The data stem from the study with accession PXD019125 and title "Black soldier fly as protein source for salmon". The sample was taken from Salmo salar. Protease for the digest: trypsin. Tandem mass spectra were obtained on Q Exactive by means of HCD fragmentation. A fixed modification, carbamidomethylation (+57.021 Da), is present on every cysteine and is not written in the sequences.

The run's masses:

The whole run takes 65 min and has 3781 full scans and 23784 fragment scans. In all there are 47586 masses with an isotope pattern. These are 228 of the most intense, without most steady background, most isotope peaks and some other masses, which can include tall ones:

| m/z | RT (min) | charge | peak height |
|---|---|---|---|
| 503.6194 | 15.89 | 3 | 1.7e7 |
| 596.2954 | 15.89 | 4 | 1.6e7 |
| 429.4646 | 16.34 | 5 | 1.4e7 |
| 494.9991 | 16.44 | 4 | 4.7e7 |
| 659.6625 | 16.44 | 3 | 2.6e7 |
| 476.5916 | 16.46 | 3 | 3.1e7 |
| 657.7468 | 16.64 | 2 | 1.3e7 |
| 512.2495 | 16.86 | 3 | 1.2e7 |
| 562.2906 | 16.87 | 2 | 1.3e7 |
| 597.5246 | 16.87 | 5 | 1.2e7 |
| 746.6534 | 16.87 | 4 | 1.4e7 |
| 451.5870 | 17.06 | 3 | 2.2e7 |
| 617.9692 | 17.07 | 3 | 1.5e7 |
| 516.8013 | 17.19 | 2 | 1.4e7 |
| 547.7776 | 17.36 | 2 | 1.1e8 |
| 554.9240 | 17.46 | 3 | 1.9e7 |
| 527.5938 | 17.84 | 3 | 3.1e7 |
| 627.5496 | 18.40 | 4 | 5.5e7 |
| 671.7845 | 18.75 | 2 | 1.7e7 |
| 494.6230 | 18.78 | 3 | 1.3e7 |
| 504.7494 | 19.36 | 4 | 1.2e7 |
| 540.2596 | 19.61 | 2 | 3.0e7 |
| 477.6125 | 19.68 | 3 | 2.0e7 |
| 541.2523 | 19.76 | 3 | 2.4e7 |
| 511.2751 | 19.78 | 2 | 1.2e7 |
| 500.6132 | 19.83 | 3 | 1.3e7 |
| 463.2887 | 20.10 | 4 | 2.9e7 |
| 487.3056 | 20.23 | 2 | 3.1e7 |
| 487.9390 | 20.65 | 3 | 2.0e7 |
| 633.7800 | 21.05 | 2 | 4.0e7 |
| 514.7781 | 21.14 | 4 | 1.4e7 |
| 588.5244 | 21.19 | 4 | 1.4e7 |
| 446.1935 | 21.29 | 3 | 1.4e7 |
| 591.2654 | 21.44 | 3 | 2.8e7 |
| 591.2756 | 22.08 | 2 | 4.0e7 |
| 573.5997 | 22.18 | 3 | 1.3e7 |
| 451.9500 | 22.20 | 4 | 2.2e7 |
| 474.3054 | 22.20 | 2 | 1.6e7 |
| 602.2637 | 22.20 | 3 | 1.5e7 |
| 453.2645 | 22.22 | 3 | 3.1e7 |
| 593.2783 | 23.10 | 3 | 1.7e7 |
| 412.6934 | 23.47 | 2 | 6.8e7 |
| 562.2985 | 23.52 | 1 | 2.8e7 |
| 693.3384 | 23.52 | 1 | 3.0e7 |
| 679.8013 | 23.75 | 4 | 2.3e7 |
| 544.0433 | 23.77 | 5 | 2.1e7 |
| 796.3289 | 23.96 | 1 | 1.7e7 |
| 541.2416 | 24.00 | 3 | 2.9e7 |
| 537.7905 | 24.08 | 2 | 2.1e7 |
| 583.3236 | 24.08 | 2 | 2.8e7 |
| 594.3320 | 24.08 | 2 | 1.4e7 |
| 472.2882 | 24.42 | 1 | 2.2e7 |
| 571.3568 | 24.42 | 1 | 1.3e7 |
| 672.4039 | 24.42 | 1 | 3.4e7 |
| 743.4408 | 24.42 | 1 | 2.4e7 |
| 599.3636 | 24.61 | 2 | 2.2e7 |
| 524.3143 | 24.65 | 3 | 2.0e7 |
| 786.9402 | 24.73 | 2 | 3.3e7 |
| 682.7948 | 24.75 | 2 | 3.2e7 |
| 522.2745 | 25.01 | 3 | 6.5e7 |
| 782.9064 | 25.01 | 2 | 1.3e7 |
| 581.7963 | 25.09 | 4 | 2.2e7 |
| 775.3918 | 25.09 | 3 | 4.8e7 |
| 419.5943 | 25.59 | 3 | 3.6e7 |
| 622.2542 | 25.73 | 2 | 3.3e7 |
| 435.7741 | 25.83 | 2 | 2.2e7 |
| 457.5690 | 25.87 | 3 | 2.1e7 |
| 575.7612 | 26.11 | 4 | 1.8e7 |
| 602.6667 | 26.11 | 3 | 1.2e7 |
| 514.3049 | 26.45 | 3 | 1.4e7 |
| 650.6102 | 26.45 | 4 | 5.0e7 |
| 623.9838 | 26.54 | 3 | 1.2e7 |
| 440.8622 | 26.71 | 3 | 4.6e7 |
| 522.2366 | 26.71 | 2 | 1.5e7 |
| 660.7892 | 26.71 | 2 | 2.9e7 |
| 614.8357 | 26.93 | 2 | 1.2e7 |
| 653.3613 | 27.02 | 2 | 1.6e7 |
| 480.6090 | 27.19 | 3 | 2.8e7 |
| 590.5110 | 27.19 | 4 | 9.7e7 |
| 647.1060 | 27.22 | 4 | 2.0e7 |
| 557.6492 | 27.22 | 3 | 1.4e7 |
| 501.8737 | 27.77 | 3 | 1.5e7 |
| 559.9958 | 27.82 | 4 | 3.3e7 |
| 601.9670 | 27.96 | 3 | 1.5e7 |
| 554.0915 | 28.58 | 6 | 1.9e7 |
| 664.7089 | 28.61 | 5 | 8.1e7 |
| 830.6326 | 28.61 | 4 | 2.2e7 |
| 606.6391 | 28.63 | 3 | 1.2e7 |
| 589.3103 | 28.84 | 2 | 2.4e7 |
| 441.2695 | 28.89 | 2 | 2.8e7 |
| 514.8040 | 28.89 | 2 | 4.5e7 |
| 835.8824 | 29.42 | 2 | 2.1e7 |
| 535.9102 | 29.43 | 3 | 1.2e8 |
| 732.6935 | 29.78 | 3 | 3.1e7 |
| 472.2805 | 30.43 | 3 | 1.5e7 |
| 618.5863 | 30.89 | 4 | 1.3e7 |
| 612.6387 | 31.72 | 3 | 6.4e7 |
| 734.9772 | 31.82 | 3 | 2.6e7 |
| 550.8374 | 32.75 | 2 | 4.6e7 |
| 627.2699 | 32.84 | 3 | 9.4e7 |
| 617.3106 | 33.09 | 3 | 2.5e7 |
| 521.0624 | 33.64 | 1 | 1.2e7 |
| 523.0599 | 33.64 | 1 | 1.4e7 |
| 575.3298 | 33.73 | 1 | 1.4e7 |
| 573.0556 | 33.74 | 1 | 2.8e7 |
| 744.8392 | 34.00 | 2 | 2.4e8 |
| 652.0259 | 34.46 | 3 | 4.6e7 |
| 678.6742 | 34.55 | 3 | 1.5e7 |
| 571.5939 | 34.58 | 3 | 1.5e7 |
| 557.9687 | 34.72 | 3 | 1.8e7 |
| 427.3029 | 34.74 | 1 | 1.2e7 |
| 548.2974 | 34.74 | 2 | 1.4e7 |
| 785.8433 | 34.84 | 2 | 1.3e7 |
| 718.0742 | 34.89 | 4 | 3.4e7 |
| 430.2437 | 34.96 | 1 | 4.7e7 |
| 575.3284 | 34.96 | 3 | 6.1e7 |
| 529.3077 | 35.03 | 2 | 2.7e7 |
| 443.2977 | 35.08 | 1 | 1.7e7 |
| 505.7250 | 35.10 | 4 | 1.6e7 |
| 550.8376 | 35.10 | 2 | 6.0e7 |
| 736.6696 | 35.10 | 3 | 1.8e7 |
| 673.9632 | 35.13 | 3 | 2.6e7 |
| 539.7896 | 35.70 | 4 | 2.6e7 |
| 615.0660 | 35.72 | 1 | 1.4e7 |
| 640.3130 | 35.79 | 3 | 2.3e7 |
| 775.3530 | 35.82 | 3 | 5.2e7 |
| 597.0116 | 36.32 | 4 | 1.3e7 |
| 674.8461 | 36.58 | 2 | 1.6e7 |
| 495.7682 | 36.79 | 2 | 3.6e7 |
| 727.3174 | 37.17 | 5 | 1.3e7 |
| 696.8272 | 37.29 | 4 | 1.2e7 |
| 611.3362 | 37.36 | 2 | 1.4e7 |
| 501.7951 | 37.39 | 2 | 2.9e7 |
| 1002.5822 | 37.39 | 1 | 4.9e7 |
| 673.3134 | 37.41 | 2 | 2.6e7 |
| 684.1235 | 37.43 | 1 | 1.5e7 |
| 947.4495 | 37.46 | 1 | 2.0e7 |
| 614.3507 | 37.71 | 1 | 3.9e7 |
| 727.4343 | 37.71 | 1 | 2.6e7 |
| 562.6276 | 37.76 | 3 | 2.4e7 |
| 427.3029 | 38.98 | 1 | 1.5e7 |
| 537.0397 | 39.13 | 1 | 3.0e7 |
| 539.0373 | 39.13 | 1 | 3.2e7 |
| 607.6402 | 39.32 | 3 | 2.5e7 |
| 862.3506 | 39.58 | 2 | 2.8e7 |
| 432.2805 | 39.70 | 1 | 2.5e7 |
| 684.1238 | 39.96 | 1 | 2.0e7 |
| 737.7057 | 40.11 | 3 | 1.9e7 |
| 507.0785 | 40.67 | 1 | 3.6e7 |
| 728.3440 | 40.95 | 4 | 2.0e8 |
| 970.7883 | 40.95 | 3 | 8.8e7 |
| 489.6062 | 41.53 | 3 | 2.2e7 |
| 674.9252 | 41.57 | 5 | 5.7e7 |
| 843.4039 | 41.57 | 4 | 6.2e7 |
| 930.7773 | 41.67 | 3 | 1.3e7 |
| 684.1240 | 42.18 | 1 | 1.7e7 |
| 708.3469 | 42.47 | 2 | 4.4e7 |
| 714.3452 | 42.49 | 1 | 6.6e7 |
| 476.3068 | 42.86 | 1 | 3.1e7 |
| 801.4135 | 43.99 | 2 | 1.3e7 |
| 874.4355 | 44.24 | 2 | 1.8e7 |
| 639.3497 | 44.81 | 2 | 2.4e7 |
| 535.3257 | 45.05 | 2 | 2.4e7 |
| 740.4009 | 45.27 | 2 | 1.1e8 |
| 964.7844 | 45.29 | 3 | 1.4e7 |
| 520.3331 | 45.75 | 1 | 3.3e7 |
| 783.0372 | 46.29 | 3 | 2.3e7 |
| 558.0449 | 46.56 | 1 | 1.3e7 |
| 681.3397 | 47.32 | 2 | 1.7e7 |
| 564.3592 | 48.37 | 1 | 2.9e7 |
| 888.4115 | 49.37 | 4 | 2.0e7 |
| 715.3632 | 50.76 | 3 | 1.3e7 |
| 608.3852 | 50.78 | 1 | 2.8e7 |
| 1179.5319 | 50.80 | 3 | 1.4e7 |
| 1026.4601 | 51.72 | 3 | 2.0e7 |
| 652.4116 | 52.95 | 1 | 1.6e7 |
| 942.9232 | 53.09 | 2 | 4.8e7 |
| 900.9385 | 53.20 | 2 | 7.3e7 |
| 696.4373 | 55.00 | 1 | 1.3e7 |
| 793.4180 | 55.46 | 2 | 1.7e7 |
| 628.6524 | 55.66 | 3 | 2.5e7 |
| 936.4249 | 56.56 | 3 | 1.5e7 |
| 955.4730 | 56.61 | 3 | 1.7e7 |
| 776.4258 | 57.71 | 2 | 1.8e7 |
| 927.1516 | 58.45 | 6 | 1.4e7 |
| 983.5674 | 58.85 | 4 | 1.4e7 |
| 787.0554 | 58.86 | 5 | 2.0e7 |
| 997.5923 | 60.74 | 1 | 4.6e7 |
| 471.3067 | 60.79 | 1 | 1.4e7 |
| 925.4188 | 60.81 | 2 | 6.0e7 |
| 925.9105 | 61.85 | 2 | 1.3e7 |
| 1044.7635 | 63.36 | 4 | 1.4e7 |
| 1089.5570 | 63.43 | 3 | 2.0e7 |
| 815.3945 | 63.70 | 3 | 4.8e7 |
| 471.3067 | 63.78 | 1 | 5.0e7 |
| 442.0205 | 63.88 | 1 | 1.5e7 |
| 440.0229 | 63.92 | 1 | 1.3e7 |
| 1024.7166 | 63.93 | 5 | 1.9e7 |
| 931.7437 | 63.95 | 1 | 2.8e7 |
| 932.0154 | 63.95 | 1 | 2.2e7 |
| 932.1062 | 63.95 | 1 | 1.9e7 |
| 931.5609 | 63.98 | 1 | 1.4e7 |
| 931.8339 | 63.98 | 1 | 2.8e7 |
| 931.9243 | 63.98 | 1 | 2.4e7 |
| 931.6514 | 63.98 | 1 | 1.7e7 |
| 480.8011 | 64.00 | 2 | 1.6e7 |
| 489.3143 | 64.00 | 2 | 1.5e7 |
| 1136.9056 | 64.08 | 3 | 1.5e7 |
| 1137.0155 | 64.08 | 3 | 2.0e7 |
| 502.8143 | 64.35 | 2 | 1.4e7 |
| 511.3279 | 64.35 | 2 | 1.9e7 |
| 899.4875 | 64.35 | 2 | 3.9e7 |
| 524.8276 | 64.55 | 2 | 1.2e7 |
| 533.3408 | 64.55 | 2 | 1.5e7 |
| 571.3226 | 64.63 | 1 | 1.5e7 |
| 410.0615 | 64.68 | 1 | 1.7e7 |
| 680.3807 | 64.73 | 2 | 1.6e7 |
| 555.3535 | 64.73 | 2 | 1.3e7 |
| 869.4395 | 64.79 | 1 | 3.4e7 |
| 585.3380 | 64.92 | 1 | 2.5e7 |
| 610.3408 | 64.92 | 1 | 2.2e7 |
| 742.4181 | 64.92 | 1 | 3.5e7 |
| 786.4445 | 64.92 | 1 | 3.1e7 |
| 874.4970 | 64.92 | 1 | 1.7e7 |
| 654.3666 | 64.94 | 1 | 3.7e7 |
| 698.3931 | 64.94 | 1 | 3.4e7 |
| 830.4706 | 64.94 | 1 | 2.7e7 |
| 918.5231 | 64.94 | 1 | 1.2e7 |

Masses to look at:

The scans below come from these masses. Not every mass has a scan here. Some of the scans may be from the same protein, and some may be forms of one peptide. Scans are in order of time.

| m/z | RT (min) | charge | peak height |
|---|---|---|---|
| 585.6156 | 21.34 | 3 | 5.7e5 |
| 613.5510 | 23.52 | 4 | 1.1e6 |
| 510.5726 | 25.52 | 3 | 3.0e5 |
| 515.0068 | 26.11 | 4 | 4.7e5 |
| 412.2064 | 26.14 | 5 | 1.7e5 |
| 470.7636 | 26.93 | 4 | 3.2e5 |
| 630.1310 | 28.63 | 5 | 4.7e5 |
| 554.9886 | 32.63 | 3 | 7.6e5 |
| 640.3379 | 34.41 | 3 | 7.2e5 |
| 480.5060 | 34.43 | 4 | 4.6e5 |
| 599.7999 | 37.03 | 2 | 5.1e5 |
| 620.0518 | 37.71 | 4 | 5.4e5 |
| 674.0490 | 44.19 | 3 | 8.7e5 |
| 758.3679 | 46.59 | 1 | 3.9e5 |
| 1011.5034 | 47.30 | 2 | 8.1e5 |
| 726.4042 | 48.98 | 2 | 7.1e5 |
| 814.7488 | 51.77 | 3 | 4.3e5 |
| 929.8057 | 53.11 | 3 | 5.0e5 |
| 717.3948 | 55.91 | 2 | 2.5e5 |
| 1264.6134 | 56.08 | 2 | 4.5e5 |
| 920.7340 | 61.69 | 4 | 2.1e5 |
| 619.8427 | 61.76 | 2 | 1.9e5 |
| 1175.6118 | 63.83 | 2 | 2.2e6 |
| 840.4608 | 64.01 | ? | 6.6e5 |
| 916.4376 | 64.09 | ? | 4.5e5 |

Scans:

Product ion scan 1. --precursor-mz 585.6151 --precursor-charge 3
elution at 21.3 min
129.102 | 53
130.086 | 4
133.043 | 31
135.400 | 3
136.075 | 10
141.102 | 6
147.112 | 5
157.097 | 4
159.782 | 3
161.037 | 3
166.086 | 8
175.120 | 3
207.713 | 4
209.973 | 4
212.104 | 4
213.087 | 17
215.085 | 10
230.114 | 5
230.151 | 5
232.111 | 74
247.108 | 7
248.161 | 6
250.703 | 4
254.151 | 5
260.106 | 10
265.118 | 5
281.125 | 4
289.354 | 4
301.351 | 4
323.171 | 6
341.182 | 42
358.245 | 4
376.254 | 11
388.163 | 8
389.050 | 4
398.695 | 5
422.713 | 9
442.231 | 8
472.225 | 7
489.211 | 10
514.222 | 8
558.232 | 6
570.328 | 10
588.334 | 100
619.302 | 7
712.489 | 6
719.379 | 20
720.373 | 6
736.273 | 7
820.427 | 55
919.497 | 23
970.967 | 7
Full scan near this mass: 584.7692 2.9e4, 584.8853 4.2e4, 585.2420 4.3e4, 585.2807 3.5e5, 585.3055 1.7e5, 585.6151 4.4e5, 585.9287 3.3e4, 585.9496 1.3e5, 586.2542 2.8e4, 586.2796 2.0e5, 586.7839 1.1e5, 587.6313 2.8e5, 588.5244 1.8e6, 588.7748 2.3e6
Best match: CVQTSCVVTMPDKTK isolated at M+1
Certainty: 99%
Alternative assignments: none
Explained peaks:
129.10 y1-H2O+
130.09 y1-NH3+
133.04 a1+
147.11 y1+
212.10 int(QT-H2O)
213.09 int(PD)
230.11 int(QT)
230.15 y2-H2O+
232.11 a2+
248.16 y2+
260.11 b2+
341.18 int(PDK)
358.25 y3-H2O+
376.25 y3+
388.16 b3+
442.23 int(PDKT)
472.23 int(MPDK)
489.21 b4+
558.23 b5-H2O+
570.33 y5-H2O+
588.33 y5+
719.38 y6+
736.27 b6+
820.43 y7+
919.50 y8+

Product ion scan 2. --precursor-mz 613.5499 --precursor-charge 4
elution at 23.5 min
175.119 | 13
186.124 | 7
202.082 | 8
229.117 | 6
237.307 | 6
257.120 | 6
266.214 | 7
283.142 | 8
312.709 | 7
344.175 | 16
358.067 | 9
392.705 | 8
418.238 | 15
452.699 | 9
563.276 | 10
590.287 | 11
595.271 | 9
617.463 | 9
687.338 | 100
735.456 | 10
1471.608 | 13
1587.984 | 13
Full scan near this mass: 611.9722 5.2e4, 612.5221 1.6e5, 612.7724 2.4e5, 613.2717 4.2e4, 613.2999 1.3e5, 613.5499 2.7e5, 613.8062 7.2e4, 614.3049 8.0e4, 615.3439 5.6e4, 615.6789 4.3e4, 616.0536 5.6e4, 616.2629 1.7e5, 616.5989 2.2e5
Best match: SNPSHLRELDLSYNHPGDSGVR isolated at M+1
Certainty: 55%
Alternative assignments: none
Explained peaks:
175.12 y1+
202.08 b2+
229.12 int(LD)
344.18 y7++
418.24 y4+
590.29 y6+
687.34 y7+

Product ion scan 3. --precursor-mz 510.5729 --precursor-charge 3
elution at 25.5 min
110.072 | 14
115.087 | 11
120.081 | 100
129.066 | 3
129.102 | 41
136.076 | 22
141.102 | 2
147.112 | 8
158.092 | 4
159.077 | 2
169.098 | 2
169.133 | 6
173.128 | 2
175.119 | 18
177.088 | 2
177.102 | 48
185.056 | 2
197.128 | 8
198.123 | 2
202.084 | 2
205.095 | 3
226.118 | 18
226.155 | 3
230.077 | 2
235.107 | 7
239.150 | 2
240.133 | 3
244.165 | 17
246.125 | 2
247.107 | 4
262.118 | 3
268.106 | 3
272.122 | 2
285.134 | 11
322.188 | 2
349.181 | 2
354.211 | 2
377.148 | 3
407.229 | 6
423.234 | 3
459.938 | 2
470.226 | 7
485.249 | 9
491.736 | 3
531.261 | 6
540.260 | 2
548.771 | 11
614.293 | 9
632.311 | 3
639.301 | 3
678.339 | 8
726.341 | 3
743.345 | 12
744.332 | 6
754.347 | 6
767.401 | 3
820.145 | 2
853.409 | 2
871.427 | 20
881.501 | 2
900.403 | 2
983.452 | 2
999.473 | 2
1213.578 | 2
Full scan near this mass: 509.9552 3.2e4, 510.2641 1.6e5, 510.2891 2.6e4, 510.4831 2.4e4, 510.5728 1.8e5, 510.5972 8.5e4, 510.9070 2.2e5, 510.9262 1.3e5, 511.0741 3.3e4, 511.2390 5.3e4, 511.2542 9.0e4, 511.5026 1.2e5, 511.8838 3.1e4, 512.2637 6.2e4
Best match: GFNDPQKEEYFR
Certainty: 99%
Alternative assignments: none
Explained peaks:
120.08 immonium F
136.08 immonium Y
158.09 y1-NH3+
175.12 y1+
177.10 a2+
198.12 int(PQ-CO)
205.10 b2+
226.12 int(PQ)
230.08 int(ND)
262.12 int(FN)
322.19 y2+
354.21 int(PQK)
485.25 y3+
491.74 y7-NH3++
540.26 y8-NH3++
548.77 y8++
614.29 y4+
743.35 y5+
853.41 y6-H2O+
871.43 y6+
999.47 y7+

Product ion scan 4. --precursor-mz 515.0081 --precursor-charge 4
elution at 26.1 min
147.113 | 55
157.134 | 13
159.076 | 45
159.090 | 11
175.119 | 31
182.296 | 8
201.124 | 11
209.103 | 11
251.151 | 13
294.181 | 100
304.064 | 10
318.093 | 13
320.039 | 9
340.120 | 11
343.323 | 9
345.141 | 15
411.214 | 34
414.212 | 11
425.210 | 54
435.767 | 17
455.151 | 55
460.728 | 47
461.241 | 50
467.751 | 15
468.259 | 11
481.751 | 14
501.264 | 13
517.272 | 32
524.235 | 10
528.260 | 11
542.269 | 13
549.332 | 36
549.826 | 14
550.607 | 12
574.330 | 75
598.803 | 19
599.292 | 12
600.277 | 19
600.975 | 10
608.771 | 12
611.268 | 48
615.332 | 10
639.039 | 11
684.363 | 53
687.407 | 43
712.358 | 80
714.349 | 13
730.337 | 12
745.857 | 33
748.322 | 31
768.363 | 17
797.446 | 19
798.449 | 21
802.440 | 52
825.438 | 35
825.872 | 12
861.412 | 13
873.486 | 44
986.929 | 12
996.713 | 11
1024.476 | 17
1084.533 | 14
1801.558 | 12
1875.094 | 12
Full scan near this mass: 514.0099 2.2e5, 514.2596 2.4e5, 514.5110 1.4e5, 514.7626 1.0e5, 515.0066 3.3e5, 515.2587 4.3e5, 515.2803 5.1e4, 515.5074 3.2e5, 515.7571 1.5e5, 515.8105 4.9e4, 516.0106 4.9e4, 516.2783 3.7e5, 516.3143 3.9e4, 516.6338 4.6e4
Best match: LCARPNLHAYLHSDDFK
Certainty: 99%
Alternative assignments: none
Explained peaks:
147.11 y1+
294.18 y2+
318.09 int(SDD)
414.21 int(YLH)
455.15 int(HSDD)
481.75 b8++
501.26 b4+
517.27 b9++
524.24 y4+
598.80 b10++
611.27 y5+
684.36 a6+
712.36 b6+
748.32 y6+
797.45 a7+
825.44 b7+
861.41 y7+
1024.48 y8+

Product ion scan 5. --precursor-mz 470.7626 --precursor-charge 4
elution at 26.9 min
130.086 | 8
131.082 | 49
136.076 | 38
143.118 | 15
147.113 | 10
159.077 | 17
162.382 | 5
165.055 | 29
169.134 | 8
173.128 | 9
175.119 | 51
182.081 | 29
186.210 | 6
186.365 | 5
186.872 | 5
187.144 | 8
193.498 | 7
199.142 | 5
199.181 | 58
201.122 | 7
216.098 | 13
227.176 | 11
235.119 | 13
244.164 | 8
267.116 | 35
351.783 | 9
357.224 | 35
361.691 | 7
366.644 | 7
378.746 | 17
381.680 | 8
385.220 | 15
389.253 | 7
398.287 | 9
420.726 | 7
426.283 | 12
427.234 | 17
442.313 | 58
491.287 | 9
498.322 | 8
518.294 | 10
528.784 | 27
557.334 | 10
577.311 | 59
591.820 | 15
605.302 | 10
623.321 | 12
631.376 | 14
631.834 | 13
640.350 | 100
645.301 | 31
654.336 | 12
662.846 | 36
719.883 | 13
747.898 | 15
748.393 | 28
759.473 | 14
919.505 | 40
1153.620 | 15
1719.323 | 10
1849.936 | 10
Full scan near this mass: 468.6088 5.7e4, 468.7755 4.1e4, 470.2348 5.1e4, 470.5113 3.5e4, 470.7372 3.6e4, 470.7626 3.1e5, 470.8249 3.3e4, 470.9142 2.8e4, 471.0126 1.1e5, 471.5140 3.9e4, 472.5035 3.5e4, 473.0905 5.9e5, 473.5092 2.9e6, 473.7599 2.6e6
Best match: LLSAGLGNPHCKLETLR isolated at M+1
Certainty: 99%
Alternative assignments: none
Explained peaks:
175.12 y1+
199.18 a2+
216.10 int(SAG)
227.18 b2+
389.25 y3+
518.29 y4+
528.78 y8++
577.31 y9++
631.38 y5+
654.34 y11-NH3++
662.85 y11++
747.90 y13++
748.39 y13++ M+1
759.47 y6+
919.51 y7+
1153.62 y9+

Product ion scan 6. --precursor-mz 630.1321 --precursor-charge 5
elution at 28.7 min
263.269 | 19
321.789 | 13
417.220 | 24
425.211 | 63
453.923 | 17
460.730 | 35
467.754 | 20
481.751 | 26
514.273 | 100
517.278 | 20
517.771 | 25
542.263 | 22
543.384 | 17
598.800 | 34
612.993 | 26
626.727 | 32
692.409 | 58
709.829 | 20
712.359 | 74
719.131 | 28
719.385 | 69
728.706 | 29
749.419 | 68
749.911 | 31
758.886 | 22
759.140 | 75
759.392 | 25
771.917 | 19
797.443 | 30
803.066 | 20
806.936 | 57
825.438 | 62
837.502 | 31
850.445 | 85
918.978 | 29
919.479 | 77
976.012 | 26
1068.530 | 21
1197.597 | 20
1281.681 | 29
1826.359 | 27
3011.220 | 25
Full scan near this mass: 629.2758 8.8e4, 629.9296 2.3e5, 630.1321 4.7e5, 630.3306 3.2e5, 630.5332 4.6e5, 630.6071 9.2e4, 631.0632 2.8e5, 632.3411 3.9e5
Best match: LCARPNLHAYLHSDDFKNRPIIPGNRA isolated at M+1
Certainty: 90%
Alternative assignments: none
Explained peaks:
417.22 y4+
481.75 b8++
514.27 y5+
517.28 b9++
598.80 b10++
612.99 y16+++
712.36 b6+
728.71 y19+++
749.42 y13++
758.89 b13-NH3++
759.39 b13-NH3++ M+1
797.44 a7+
806.94 y14++
825.44 b7+
837.50 y8+
850.45 y15++
918.98 y16++
919.48 y16++ M+1

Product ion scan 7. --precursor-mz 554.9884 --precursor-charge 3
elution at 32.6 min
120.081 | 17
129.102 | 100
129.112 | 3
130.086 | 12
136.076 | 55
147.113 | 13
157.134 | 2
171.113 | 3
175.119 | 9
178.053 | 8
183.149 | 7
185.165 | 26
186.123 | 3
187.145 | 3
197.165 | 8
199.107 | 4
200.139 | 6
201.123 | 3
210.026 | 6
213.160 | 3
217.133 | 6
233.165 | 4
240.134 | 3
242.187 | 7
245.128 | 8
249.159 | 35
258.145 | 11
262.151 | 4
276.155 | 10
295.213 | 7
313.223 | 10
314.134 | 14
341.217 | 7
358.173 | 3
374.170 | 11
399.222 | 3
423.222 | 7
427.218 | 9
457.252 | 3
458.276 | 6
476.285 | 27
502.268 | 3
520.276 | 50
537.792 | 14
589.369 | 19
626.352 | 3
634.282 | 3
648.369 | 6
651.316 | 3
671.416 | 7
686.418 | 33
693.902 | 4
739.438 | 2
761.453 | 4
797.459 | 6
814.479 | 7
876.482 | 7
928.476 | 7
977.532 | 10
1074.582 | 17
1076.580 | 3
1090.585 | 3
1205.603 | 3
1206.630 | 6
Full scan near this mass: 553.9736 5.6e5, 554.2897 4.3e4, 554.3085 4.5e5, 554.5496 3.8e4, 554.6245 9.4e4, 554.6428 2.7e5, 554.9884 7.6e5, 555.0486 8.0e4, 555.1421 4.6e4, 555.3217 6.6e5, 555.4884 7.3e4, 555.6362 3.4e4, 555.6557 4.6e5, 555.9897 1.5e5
Best match: YLKALPTDLKPFEK
Certainty: 99%
Alternative assignments: none
Explained peaks:
120.08 immonium F
129.10 y1-H2O+
130.09 y1-NH3+
136.08 immonium Y
147.11 y1+
171.11 int(PT-CO)
199.11 int(PT)
200.14 int(KA)
217.13 int(PF-CO)
242.19 int(LK)
245.13 int(PF)
249.16 a2+
258.15 y2-H2O+
276.16 y2+
313.22 int(LKA)
314.13 int(PTD)
374.17 int(PFE)
423.22 y3+
427.22 int(LPTD)
458.28 b4-H2O+
476.29 b4+
502.27 y4-H2O+
520.28 y4+
537.79 y9++
589.37 b5+
648.37 y5+
686.42 b6+
693.90 y12++
761.45 y6+
876.48 y7+
977.53 y8+
1074.58 y9+

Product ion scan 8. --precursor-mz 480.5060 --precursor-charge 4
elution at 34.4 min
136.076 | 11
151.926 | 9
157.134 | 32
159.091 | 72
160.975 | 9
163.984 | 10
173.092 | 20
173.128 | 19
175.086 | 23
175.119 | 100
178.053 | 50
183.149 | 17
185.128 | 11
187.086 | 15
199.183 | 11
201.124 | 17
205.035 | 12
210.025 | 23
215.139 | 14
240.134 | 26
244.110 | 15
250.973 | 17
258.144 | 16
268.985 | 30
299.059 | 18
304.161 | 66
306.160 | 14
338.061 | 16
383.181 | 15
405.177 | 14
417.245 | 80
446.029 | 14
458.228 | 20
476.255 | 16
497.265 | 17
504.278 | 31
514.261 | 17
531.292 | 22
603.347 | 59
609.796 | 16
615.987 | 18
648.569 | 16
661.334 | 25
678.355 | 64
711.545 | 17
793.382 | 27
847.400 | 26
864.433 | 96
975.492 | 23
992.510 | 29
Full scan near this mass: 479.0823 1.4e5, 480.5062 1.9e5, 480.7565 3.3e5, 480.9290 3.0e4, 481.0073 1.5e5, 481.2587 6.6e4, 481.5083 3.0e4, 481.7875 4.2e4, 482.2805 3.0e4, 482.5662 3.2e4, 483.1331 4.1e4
Best match: LAEKELGWKADFNLER
Certainty: 99%
Alternative assignments: none
Explained peaks:
157.13 a2+
159.09 immonium W
175.12 y1+
185.13 b2+
240.13 int(EK-H2O)
258.14 int(EK)
304.16 y2+
417.25 y3+
514.26 y4-NH3+
531.29 y4+
609.80 y10-NH3++
661.33 y5-NH3+
678.36 y5+
793.38 y6+
847.40 y7-NH3+
975.49 y8-NH3+
992.51 y8+

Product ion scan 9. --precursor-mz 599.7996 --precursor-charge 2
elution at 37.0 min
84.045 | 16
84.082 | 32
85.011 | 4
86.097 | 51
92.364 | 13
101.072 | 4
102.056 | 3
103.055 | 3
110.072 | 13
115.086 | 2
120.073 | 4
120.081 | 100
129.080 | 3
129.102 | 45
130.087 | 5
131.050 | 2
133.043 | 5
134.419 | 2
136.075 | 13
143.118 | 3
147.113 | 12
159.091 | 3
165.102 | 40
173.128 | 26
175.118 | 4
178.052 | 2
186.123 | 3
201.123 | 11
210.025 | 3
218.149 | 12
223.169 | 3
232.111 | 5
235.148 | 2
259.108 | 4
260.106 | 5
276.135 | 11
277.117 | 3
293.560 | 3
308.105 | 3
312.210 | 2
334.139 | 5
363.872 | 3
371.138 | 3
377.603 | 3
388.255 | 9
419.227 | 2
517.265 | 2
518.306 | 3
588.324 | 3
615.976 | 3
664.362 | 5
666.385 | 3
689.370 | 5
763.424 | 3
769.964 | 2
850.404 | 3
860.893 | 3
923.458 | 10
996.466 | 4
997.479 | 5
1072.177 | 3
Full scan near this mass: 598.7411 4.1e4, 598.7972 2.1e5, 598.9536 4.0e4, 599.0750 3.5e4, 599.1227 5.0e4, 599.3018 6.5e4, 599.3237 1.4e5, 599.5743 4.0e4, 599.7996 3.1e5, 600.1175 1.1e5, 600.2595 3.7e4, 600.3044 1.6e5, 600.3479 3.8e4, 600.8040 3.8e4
Best match: FQCVFEGIAK
Certainty: 99%
Alternative assignments: none
Explained peaks:
84.05 immonium E-H2O
84.08 immonium K-NH3
86.10 immonium L/I
101.07 immonium Q
102.06 immonium E
120.08 immonium F
129.10 y1-H2O+
130.09 y1-NH3+
133.04 immonium C(cam)
147.11 y1+
201.12 y2-NH3+
218.15 y2+
232.11 int(CV-CO)
259.11 b2-NH3+
260.11 int(CV)
276.14 b2+
277.12 int(FE)
334.14 int(FEG)
388.26 y4+
517.27 y9-H2O++
664.36 y6+
763.42 y7+
923.46 y8+

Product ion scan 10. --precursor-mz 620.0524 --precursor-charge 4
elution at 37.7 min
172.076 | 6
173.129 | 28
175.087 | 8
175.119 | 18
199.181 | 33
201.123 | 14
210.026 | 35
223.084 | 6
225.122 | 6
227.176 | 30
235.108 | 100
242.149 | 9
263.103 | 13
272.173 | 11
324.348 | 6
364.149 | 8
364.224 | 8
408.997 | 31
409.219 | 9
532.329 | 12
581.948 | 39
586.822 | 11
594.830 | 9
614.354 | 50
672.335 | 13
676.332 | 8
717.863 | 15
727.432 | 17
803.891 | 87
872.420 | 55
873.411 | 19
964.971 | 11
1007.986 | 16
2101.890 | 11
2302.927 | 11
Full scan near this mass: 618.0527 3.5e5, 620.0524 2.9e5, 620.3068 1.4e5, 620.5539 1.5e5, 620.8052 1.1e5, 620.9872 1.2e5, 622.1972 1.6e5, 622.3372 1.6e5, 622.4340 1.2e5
Best match: DFTVSALHGDMDQKERDLIMR
Certainty: 90%
Alternative assignments: none
Explained peaks:
173.13 int(TV-CO)
175.12 y1+
199.18 int(LI-CO)
201.12 int(TV)
227.18 int(LI)
235.11 a2+
263.10 b2+
364.15 b3+
409.22 int(SALH)
532.33 y4+
581.95 y14+++
594.83 y9++
672.34 y17+++
717.86 y11++
803.89 y13++
872.42 y14++
1007.99 y17++

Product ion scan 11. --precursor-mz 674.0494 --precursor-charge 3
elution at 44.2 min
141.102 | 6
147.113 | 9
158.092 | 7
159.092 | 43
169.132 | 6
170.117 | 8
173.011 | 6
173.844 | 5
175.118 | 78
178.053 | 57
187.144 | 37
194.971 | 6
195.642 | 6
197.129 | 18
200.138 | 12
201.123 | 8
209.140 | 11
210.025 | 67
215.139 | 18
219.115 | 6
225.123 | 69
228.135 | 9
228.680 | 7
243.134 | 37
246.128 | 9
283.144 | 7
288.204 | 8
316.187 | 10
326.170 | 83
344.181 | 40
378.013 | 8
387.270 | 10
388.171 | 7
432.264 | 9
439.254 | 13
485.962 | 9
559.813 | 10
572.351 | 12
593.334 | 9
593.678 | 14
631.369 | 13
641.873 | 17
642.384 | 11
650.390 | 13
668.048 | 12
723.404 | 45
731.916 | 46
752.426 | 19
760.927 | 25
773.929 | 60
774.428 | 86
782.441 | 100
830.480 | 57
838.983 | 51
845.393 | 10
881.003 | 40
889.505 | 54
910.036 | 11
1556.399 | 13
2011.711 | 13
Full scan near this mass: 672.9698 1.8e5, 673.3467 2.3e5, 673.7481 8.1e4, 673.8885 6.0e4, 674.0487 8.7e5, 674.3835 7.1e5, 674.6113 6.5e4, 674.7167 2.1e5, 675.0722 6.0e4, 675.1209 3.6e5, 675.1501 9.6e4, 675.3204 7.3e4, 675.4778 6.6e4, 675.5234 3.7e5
Best match: [Acetyl]-SLTLTYFPVRGRAEVIR
Certainty: 99%
Alternative assignments: none
Explained peaks:
158.09 y1-NH3+
169.13 int(PV-CO)
175.12 y1+
197.13 int(PV)
215.14 a2+
225.12 b2-H2O+
243.13 b2+
288.20 y2+
316.19 a3+
326.17 b3-H2O+
344.18 b3+
387.27 y3+
439.25 b4-H2O+
641.87 y11-NH3++
650.39 y11++
668.05 parent-H2O+++
723.40 y12-NH3++
731.92 y12++
773.93 y13-NH3++
774.43 y13-NH3++ M+1
782.44 y13++
830.48 y14-NH3++
838.98 y14++
881.00 y15-NH3++
889.51 y15++

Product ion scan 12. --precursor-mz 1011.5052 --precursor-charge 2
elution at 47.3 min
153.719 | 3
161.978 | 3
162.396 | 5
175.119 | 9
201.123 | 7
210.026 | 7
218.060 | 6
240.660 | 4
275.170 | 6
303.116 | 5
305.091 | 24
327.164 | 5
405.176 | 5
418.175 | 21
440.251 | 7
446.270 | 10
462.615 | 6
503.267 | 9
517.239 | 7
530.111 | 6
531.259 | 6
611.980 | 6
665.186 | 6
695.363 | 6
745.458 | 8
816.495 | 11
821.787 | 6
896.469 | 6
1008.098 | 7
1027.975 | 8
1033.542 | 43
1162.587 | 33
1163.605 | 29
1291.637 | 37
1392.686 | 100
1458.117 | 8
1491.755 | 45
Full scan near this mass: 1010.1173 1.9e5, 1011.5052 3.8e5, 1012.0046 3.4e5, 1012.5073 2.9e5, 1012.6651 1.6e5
Best match: LSGCLVTEEGCASLVSALR
Certainty: 99%
Alternative assignments: none
Explained peaks:
175.12 y1+
201.12 b2+
218.06 int(GC)
305.09 int(SGC)
418.18 b4+
446.27 y4+
503.27 a5+
531.26 b5+
745.46 y7+
816.50 y8+
1033.54 y10+
1162.59 y11+
1291.64 y12+
1392.69 y13+
1491.76 y14+

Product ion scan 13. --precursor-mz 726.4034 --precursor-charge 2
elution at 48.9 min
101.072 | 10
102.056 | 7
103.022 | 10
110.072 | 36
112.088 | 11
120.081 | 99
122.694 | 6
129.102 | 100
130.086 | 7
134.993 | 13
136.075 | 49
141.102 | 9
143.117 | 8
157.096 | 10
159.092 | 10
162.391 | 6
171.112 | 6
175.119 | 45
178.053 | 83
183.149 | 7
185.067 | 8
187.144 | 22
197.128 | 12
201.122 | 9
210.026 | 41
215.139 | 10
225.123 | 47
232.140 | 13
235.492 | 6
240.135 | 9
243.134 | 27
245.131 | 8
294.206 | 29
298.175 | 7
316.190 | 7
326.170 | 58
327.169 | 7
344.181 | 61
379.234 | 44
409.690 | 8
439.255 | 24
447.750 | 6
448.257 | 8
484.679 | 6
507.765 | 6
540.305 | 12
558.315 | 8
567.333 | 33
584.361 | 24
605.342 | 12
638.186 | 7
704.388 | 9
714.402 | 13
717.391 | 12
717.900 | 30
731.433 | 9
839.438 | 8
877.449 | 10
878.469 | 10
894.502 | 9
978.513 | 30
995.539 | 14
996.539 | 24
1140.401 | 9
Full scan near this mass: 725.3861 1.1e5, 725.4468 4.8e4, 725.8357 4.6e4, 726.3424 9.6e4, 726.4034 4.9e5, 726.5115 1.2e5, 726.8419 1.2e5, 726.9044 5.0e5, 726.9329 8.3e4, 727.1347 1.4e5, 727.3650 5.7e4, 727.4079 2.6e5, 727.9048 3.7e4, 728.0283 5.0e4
Against scan 11, this peptide measures about 568.33 Da lighter. Shared peaks include that scan's b2+, b3+ and y1+. Shifted by that mass, divided by the ion's charge: that scan's y12++ to 447.75 (y7++ here), y15++ to 605.34 (y10++ here).
Best match: [Acetyl]-SLTLTYFPVRGR
Certainty: 99%
Alternative assignments: none
Explained peaks:
102.06 a1+
112.09 immonium R-NH3
120.08 immonium F
136.08 immonium Y
175.12 y1+
197.13 int(PV)
215.14 a2+
225.12 b2-H2O+
232.14 y2+
243.13 b2+
316.19 a3+
326.17 b3-H2O+
344.18 b3+
439.26 b4-H2O+
447.75 y7++
540.31 b5-H2O+
558.32 b5+
567.33 y5-NH3+
584.36 y5+
605.34 y10++
714.40 y6-NH3+
717.39 parent-H2O++
717.90 parent-NH3++
731.43 y6+
894.50 y7+
978.51 y8-NH3+
995.54 y8+

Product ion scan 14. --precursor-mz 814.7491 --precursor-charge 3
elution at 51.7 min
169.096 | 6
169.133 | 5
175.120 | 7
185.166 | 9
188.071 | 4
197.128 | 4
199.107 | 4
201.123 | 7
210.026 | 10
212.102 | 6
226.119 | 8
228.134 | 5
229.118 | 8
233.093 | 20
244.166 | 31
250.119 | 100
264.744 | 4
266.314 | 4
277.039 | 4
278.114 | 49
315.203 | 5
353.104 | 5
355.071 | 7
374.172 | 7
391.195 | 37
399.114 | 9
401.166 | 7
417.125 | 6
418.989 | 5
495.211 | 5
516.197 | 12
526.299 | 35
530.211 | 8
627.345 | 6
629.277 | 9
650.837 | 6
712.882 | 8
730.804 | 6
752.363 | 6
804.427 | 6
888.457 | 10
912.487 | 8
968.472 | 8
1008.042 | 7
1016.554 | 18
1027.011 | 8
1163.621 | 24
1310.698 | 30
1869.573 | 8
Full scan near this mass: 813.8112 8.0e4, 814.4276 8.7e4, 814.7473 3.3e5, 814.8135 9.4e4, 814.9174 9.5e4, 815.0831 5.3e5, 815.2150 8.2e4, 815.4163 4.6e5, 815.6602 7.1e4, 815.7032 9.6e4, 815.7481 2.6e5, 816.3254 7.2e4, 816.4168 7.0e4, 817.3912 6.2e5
Best match: NYIVEDGDIIFFKFNTPNAPK
Certainty: 99%
Alternative assignments: none
Explained peaks:
169.10 int(AP)
199.11 int(TP)
201.12 int(VE-CO)
212.10 int(PN)
229.12 int(VE)
244.17 y2+
250.12 a2+
278.11 b2+
315.20 y3+
374.17 b3-NH3+
391.20 b3+
401.17 int(VEDG)
417.13 int(EDGD)
526.30 y5+
627.35 y6+
888.46 y8+
968.47 y17-NH3++
1016.55 y9+
1163.62 y10+
1310.70 y11+

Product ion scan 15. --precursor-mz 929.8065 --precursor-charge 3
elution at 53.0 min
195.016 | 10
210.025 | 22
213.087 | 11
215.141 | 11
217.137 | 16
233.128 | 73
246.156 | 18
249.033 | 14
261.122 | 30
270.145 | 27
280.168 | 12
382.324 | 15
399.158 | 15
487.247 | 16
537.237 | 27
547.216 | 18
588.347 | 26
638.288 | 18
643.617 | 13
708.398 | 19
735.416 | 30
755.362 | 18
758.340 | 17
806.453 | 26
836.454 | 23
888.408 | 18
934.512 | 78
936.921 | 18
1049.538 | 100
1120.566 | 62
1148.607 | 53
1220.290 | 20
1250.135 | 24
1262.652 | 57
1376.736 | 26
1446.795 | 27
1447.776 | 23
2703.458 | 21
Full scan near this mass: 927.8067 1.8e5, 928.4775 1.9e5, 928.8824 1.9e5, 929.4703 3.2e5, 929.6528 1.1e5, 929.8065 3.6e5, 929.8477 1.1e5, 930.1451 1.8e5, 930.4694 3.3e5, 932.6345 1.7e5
Best match: SSIPYFETSAKEAINVDQAFQTIAR isolated at M+1
Certainty: 90%
Alternative assignments: none
Explained peaks:
215.14 int(TI)
233.13 int(PY-CO)
246.16 y2+
261.12 int(PY)
270.15 b3-H2O+
537.24 int(PYFE)
588.35 y5+
735.42 y6+
806.45 y7+
934.51 y8+
1049.54 y9+
1148.61 y10+
1250.14 y22++
1262.65 y11+

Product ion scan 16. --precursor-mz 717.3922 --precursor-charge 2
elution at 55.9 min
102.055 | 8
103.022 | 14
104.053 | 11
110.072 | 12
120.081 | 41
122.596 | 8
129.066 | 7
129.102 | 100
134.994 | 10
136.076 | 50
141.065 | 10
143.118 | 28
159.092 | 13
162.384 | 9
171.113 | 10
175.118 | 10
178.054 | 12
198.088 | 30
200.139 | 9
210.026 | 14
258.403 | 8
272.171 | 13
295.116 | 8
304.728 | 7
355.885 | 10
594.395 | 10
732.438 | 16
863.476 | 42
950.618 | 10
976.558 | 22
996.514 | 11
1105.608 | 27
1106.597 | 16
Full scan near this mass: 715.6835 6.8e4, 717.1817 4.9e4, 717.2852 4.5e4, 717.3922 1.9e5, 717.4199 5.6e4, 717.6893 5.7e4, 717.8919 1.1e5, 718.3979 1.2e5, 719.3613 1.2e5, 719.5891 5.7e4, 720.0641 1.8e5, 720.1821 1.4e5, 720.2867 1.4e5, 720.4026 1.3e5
Best match: ASGIEIMYLIAPR
Certainty: 99%
Alternative assignments: none
Explained peaks:
102.06 immonium E
104.05 immonium M
136.08 immonium Y
141.07 b2-H2O+
175.12 y1+
198.09 b3-H2O+
272.17 y2+
732.44 y6+
863.48 y7+
976.56 y8+
1105.61 y9+

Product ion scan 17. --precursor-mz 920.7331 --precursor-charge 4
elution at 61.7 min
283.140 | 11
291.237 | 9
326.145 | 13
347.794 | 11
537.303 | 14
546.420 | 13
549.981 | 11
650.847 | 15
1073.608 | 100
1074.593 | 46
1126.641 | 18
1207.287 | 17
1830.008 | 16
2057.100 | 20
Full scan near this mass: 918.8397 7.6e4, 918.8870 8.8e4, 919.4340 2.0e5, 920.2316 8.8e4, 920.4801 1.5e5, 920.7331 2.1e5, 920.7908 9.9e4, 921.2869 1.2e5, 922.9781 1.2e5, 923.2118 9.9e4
Best match: YFNPIGAHSSGLIGEDPQGIPNNLLPYVAQVAIGR isolated at M+2
Certainty: 55%
Alternative assignments: none
Explained peaks:
283.14 a2+
326.15 int(PNN)
537.30 y10++
1073.61 y10+

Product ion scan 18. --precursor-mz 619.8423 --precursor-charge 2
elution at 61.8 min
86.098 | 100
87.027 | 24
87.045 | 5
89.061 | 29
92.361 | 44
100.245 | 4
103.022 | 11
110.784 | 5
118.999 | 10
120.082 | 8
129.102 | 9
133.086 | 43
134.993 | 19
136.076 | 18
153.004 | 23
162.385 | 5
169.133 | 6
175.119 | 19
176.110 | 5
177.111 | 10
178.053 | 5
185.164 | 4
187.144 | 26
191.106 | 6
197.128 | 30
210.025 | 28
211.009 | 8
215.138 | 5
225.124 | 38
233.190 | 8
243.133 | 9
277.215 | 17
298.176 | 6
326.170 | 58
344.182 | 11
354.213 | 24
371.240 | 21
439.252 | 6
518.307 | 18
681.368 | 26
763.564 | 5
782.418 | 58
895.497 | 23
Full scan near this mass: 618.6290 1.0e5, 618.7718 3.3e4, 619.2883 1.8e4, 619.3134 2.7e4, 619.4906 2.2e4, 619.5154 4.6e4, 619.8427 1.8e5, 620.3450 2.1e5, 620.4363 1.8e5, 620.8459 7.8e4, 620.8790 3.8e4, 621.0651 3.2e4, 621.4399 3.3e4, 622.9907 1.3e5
Against scan 13, this peptide measures about 213.12 Da lighter. Shared peaks include that scan's b2+, b3+ and y1+. Shifted by that mass: scan 13's y5+ to 371.24 (y3+ here), y6+ to 518.31 (y4+ here), y7+ to 681.37 (y5+ here), y8+ to 782.42 (y6+ here).
Best match: [Acetyl]-SLTLTYFPVR
Certainty: 99%
Alternative assignments: none
Explained peaks:
86.10 immonium L/I
120.08 immonium F
136.08 immonium Y
169.13 int(PV-CO)
175.12 y1+
197.13 int(PV)
215.14 a2+
225.12 b2-H2O+
243.13 b2+
326.17 b3-H2O+
344.18 b3+
354.21 y3-NH3+
371.24 y3+
439.25 b4-H2O+
518.31 y4+
681.37 y5+
782.42 y6+
895.50 y7+

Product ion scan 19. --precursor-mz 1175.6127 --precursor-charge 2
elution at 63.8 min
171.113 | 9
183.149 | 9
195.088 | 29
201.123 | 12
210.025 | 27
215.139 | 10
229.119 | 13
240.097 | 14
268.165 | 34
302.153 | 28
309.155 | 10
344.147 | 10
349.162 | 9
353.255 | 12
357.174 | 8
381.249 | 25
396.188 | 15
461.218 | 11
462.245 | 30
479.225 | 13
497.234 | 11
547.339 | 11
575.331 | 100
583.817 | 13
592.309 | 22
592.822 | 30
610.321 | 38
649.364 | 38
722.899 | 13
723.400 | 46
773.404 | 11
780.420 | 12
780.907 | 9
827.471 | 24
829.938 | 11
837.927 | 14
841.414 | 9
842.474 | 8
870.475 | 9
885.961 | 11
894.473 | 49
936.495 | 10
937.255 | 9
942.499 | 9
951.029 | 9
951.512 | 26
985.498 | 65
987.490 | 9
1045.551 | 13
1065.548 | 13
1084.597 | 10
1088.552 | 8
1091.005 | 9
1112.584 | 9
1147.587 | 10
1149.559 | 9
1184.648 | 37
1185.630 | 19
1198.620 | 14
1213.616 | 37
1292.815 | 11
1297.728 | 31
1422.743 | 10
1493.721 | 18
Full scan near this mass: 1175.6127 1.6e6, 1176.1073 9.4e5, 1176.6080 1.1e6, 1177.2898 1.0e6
Best match: GHPGIIPPNSTLIFDVELMGLE isolated at M+1
Certainty: 99%
Alternative assignments: none
Explained peaks:
195.09 b2+
268.17 int(PGI)
302.15 int(LMG)
309.16 int(PPN)
344.15 int(DVE)
349.16 b4+
381.25 int(PGII)
396.19 int(PPNS)
462.25 b5+
497.23 int(PPNST)
547.34 a6+
575.33 b6+
583.82 b12-H2O++
592.82 b12++
610.32 int(PPNSTL)
649.36 b13++
722.90 b14++
723.40 b14++ M+1
780.42 b15++
829.94 b16++
885.96 b17-NH3++
894.47 b17++
942.50 b18-NH3++
951.03 b18++
1147.59 y10-H2O+
1184.65 b12+
1297.73 b13+

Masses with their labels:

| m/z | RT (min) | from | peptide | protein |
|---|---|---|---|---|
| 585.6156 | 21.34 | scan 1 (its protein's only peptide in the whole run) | CVQTSCVVTMPDKTK isolated at M+1 | Intestinal mucin-like protein (A0ABM3E130) (rests on one peptide) |
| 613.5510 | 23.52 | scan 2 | SNPSHLRELDLSYNHPGDSGVR isolated at M+1 (uncertain) | NACHT, LRR and PYD domains-containing protein 12-like (A0ABM3EWS3), if the peptide is right |
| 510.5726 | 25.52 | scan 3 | GFNDPQKEEYFR | NACHT, LRR and PYD domains-containing protein 12-like (A0ABM3EWS3) |
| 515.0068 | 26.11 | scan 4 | LCARPNLHAYLHSDDFK | GSTP1 |
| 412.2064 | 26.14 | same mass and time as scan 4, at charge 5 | LCARPNLHAYLHSDDFK | GSTP1 |
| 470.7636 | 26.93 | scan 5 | LLSAGLGNPHCKLETLR isolated at M+1 | NACHT, LRR and PYD domains-containing protein 12-like (A0ABM3EWS3) |
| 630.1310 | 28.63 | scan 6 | LCARPNLHAYLHSDDFKNRPIIPGNRA isolated at M+1 | GSTP1 |
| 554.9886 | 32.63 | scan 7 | YLKALPTDLKPFEK | GSTP1 |
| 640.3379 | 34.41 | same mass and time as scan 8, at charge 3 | LAEKELGWKADFNLER | UDP-glucose 4-epimerase (A0ABM3EIX7) |
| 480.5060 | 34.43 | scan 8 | LAEKELGWKADFNLER | UDP-glucose 4-epimerase (A0ABM3EIX7) |
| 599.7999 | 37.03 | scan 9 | FQCVFEGIAK | NACHT, LRR and PYD domains-containing protein 12-like (A0ABM3EWS3) |
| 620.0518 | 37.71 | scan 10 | DFTVSALHGDMDQKERDLIMR | RNA helicase (A0A1S3N962) |
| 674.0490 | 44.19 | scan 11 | [Acetyl]-SLTLTYFPVRGRAEVIR | GSTP1 |
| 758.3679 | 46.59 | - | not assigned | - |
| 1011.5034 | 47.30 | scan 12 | LSGCLVTEEGCASLVSALR | a variant or close relative of NACHT, LRR and PYD domains-containing protein 12-like (A0ABM3EWS3) |
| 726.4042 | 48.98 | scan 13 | [Acetyl]-SLTLTYFPVRGR | GSTP1 |
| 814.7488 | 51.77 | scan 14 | NYIVEDGDIIFFKFNTPNAPK | OLA1 |
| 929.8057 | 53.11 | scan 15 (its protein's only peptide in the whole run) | SSIPYFETSAKEAINVDQAFQTIAR isolated at M+1 | RAB7A (rests on one peptide) |
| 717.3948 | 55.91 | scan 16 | ASGIEIMYLIAPR | UDP-glucose 4-epimerase (A0ABM3EIX7) |
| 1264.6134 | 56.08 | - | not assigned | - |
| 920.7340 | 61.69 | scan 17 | YFNPIGAHSSGLIGEDPQGIPNNLLPYVAQVAIGR isolated at M+2 (uncertain) | UDP-glucose 4-epimerase (A0ABM3EIX7), if the peptide is right |
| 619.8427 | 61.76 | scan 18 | [Acetyl]-SLTLTYFPVR | GSTP1 |
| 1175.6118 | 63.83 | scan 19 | GHPGIIPPNSTLIFDVELMGLE isolated at M+1 | FKB1A |
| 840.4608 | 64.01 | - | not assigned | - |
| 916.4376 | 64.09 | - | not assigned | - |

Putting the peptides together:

- Scans 3, 5, 9 and 12: 4 peptides of NACHT, LRR and PYD domains-containing protein 12-like (LOC106591106, A0ABM3EWS3) or of its close relatives. Scan 2 may belong here too.
- Scans 4, 6, 7, 11, 13 and 18: 6 peptides of Glutathione S-transferase (GSTP1, B5XC10). These scans cover residues 2-18, 118-131 and 181-207 of its 207 residues.
- Scans 8 and 16: 2 peptides of UDP-glucose 4-epimerase (LOC106578183, A0ABM3EIX7). These scans cover residues 298-310 and 324-339 of its 362 residues. Scan 17 may belong here too.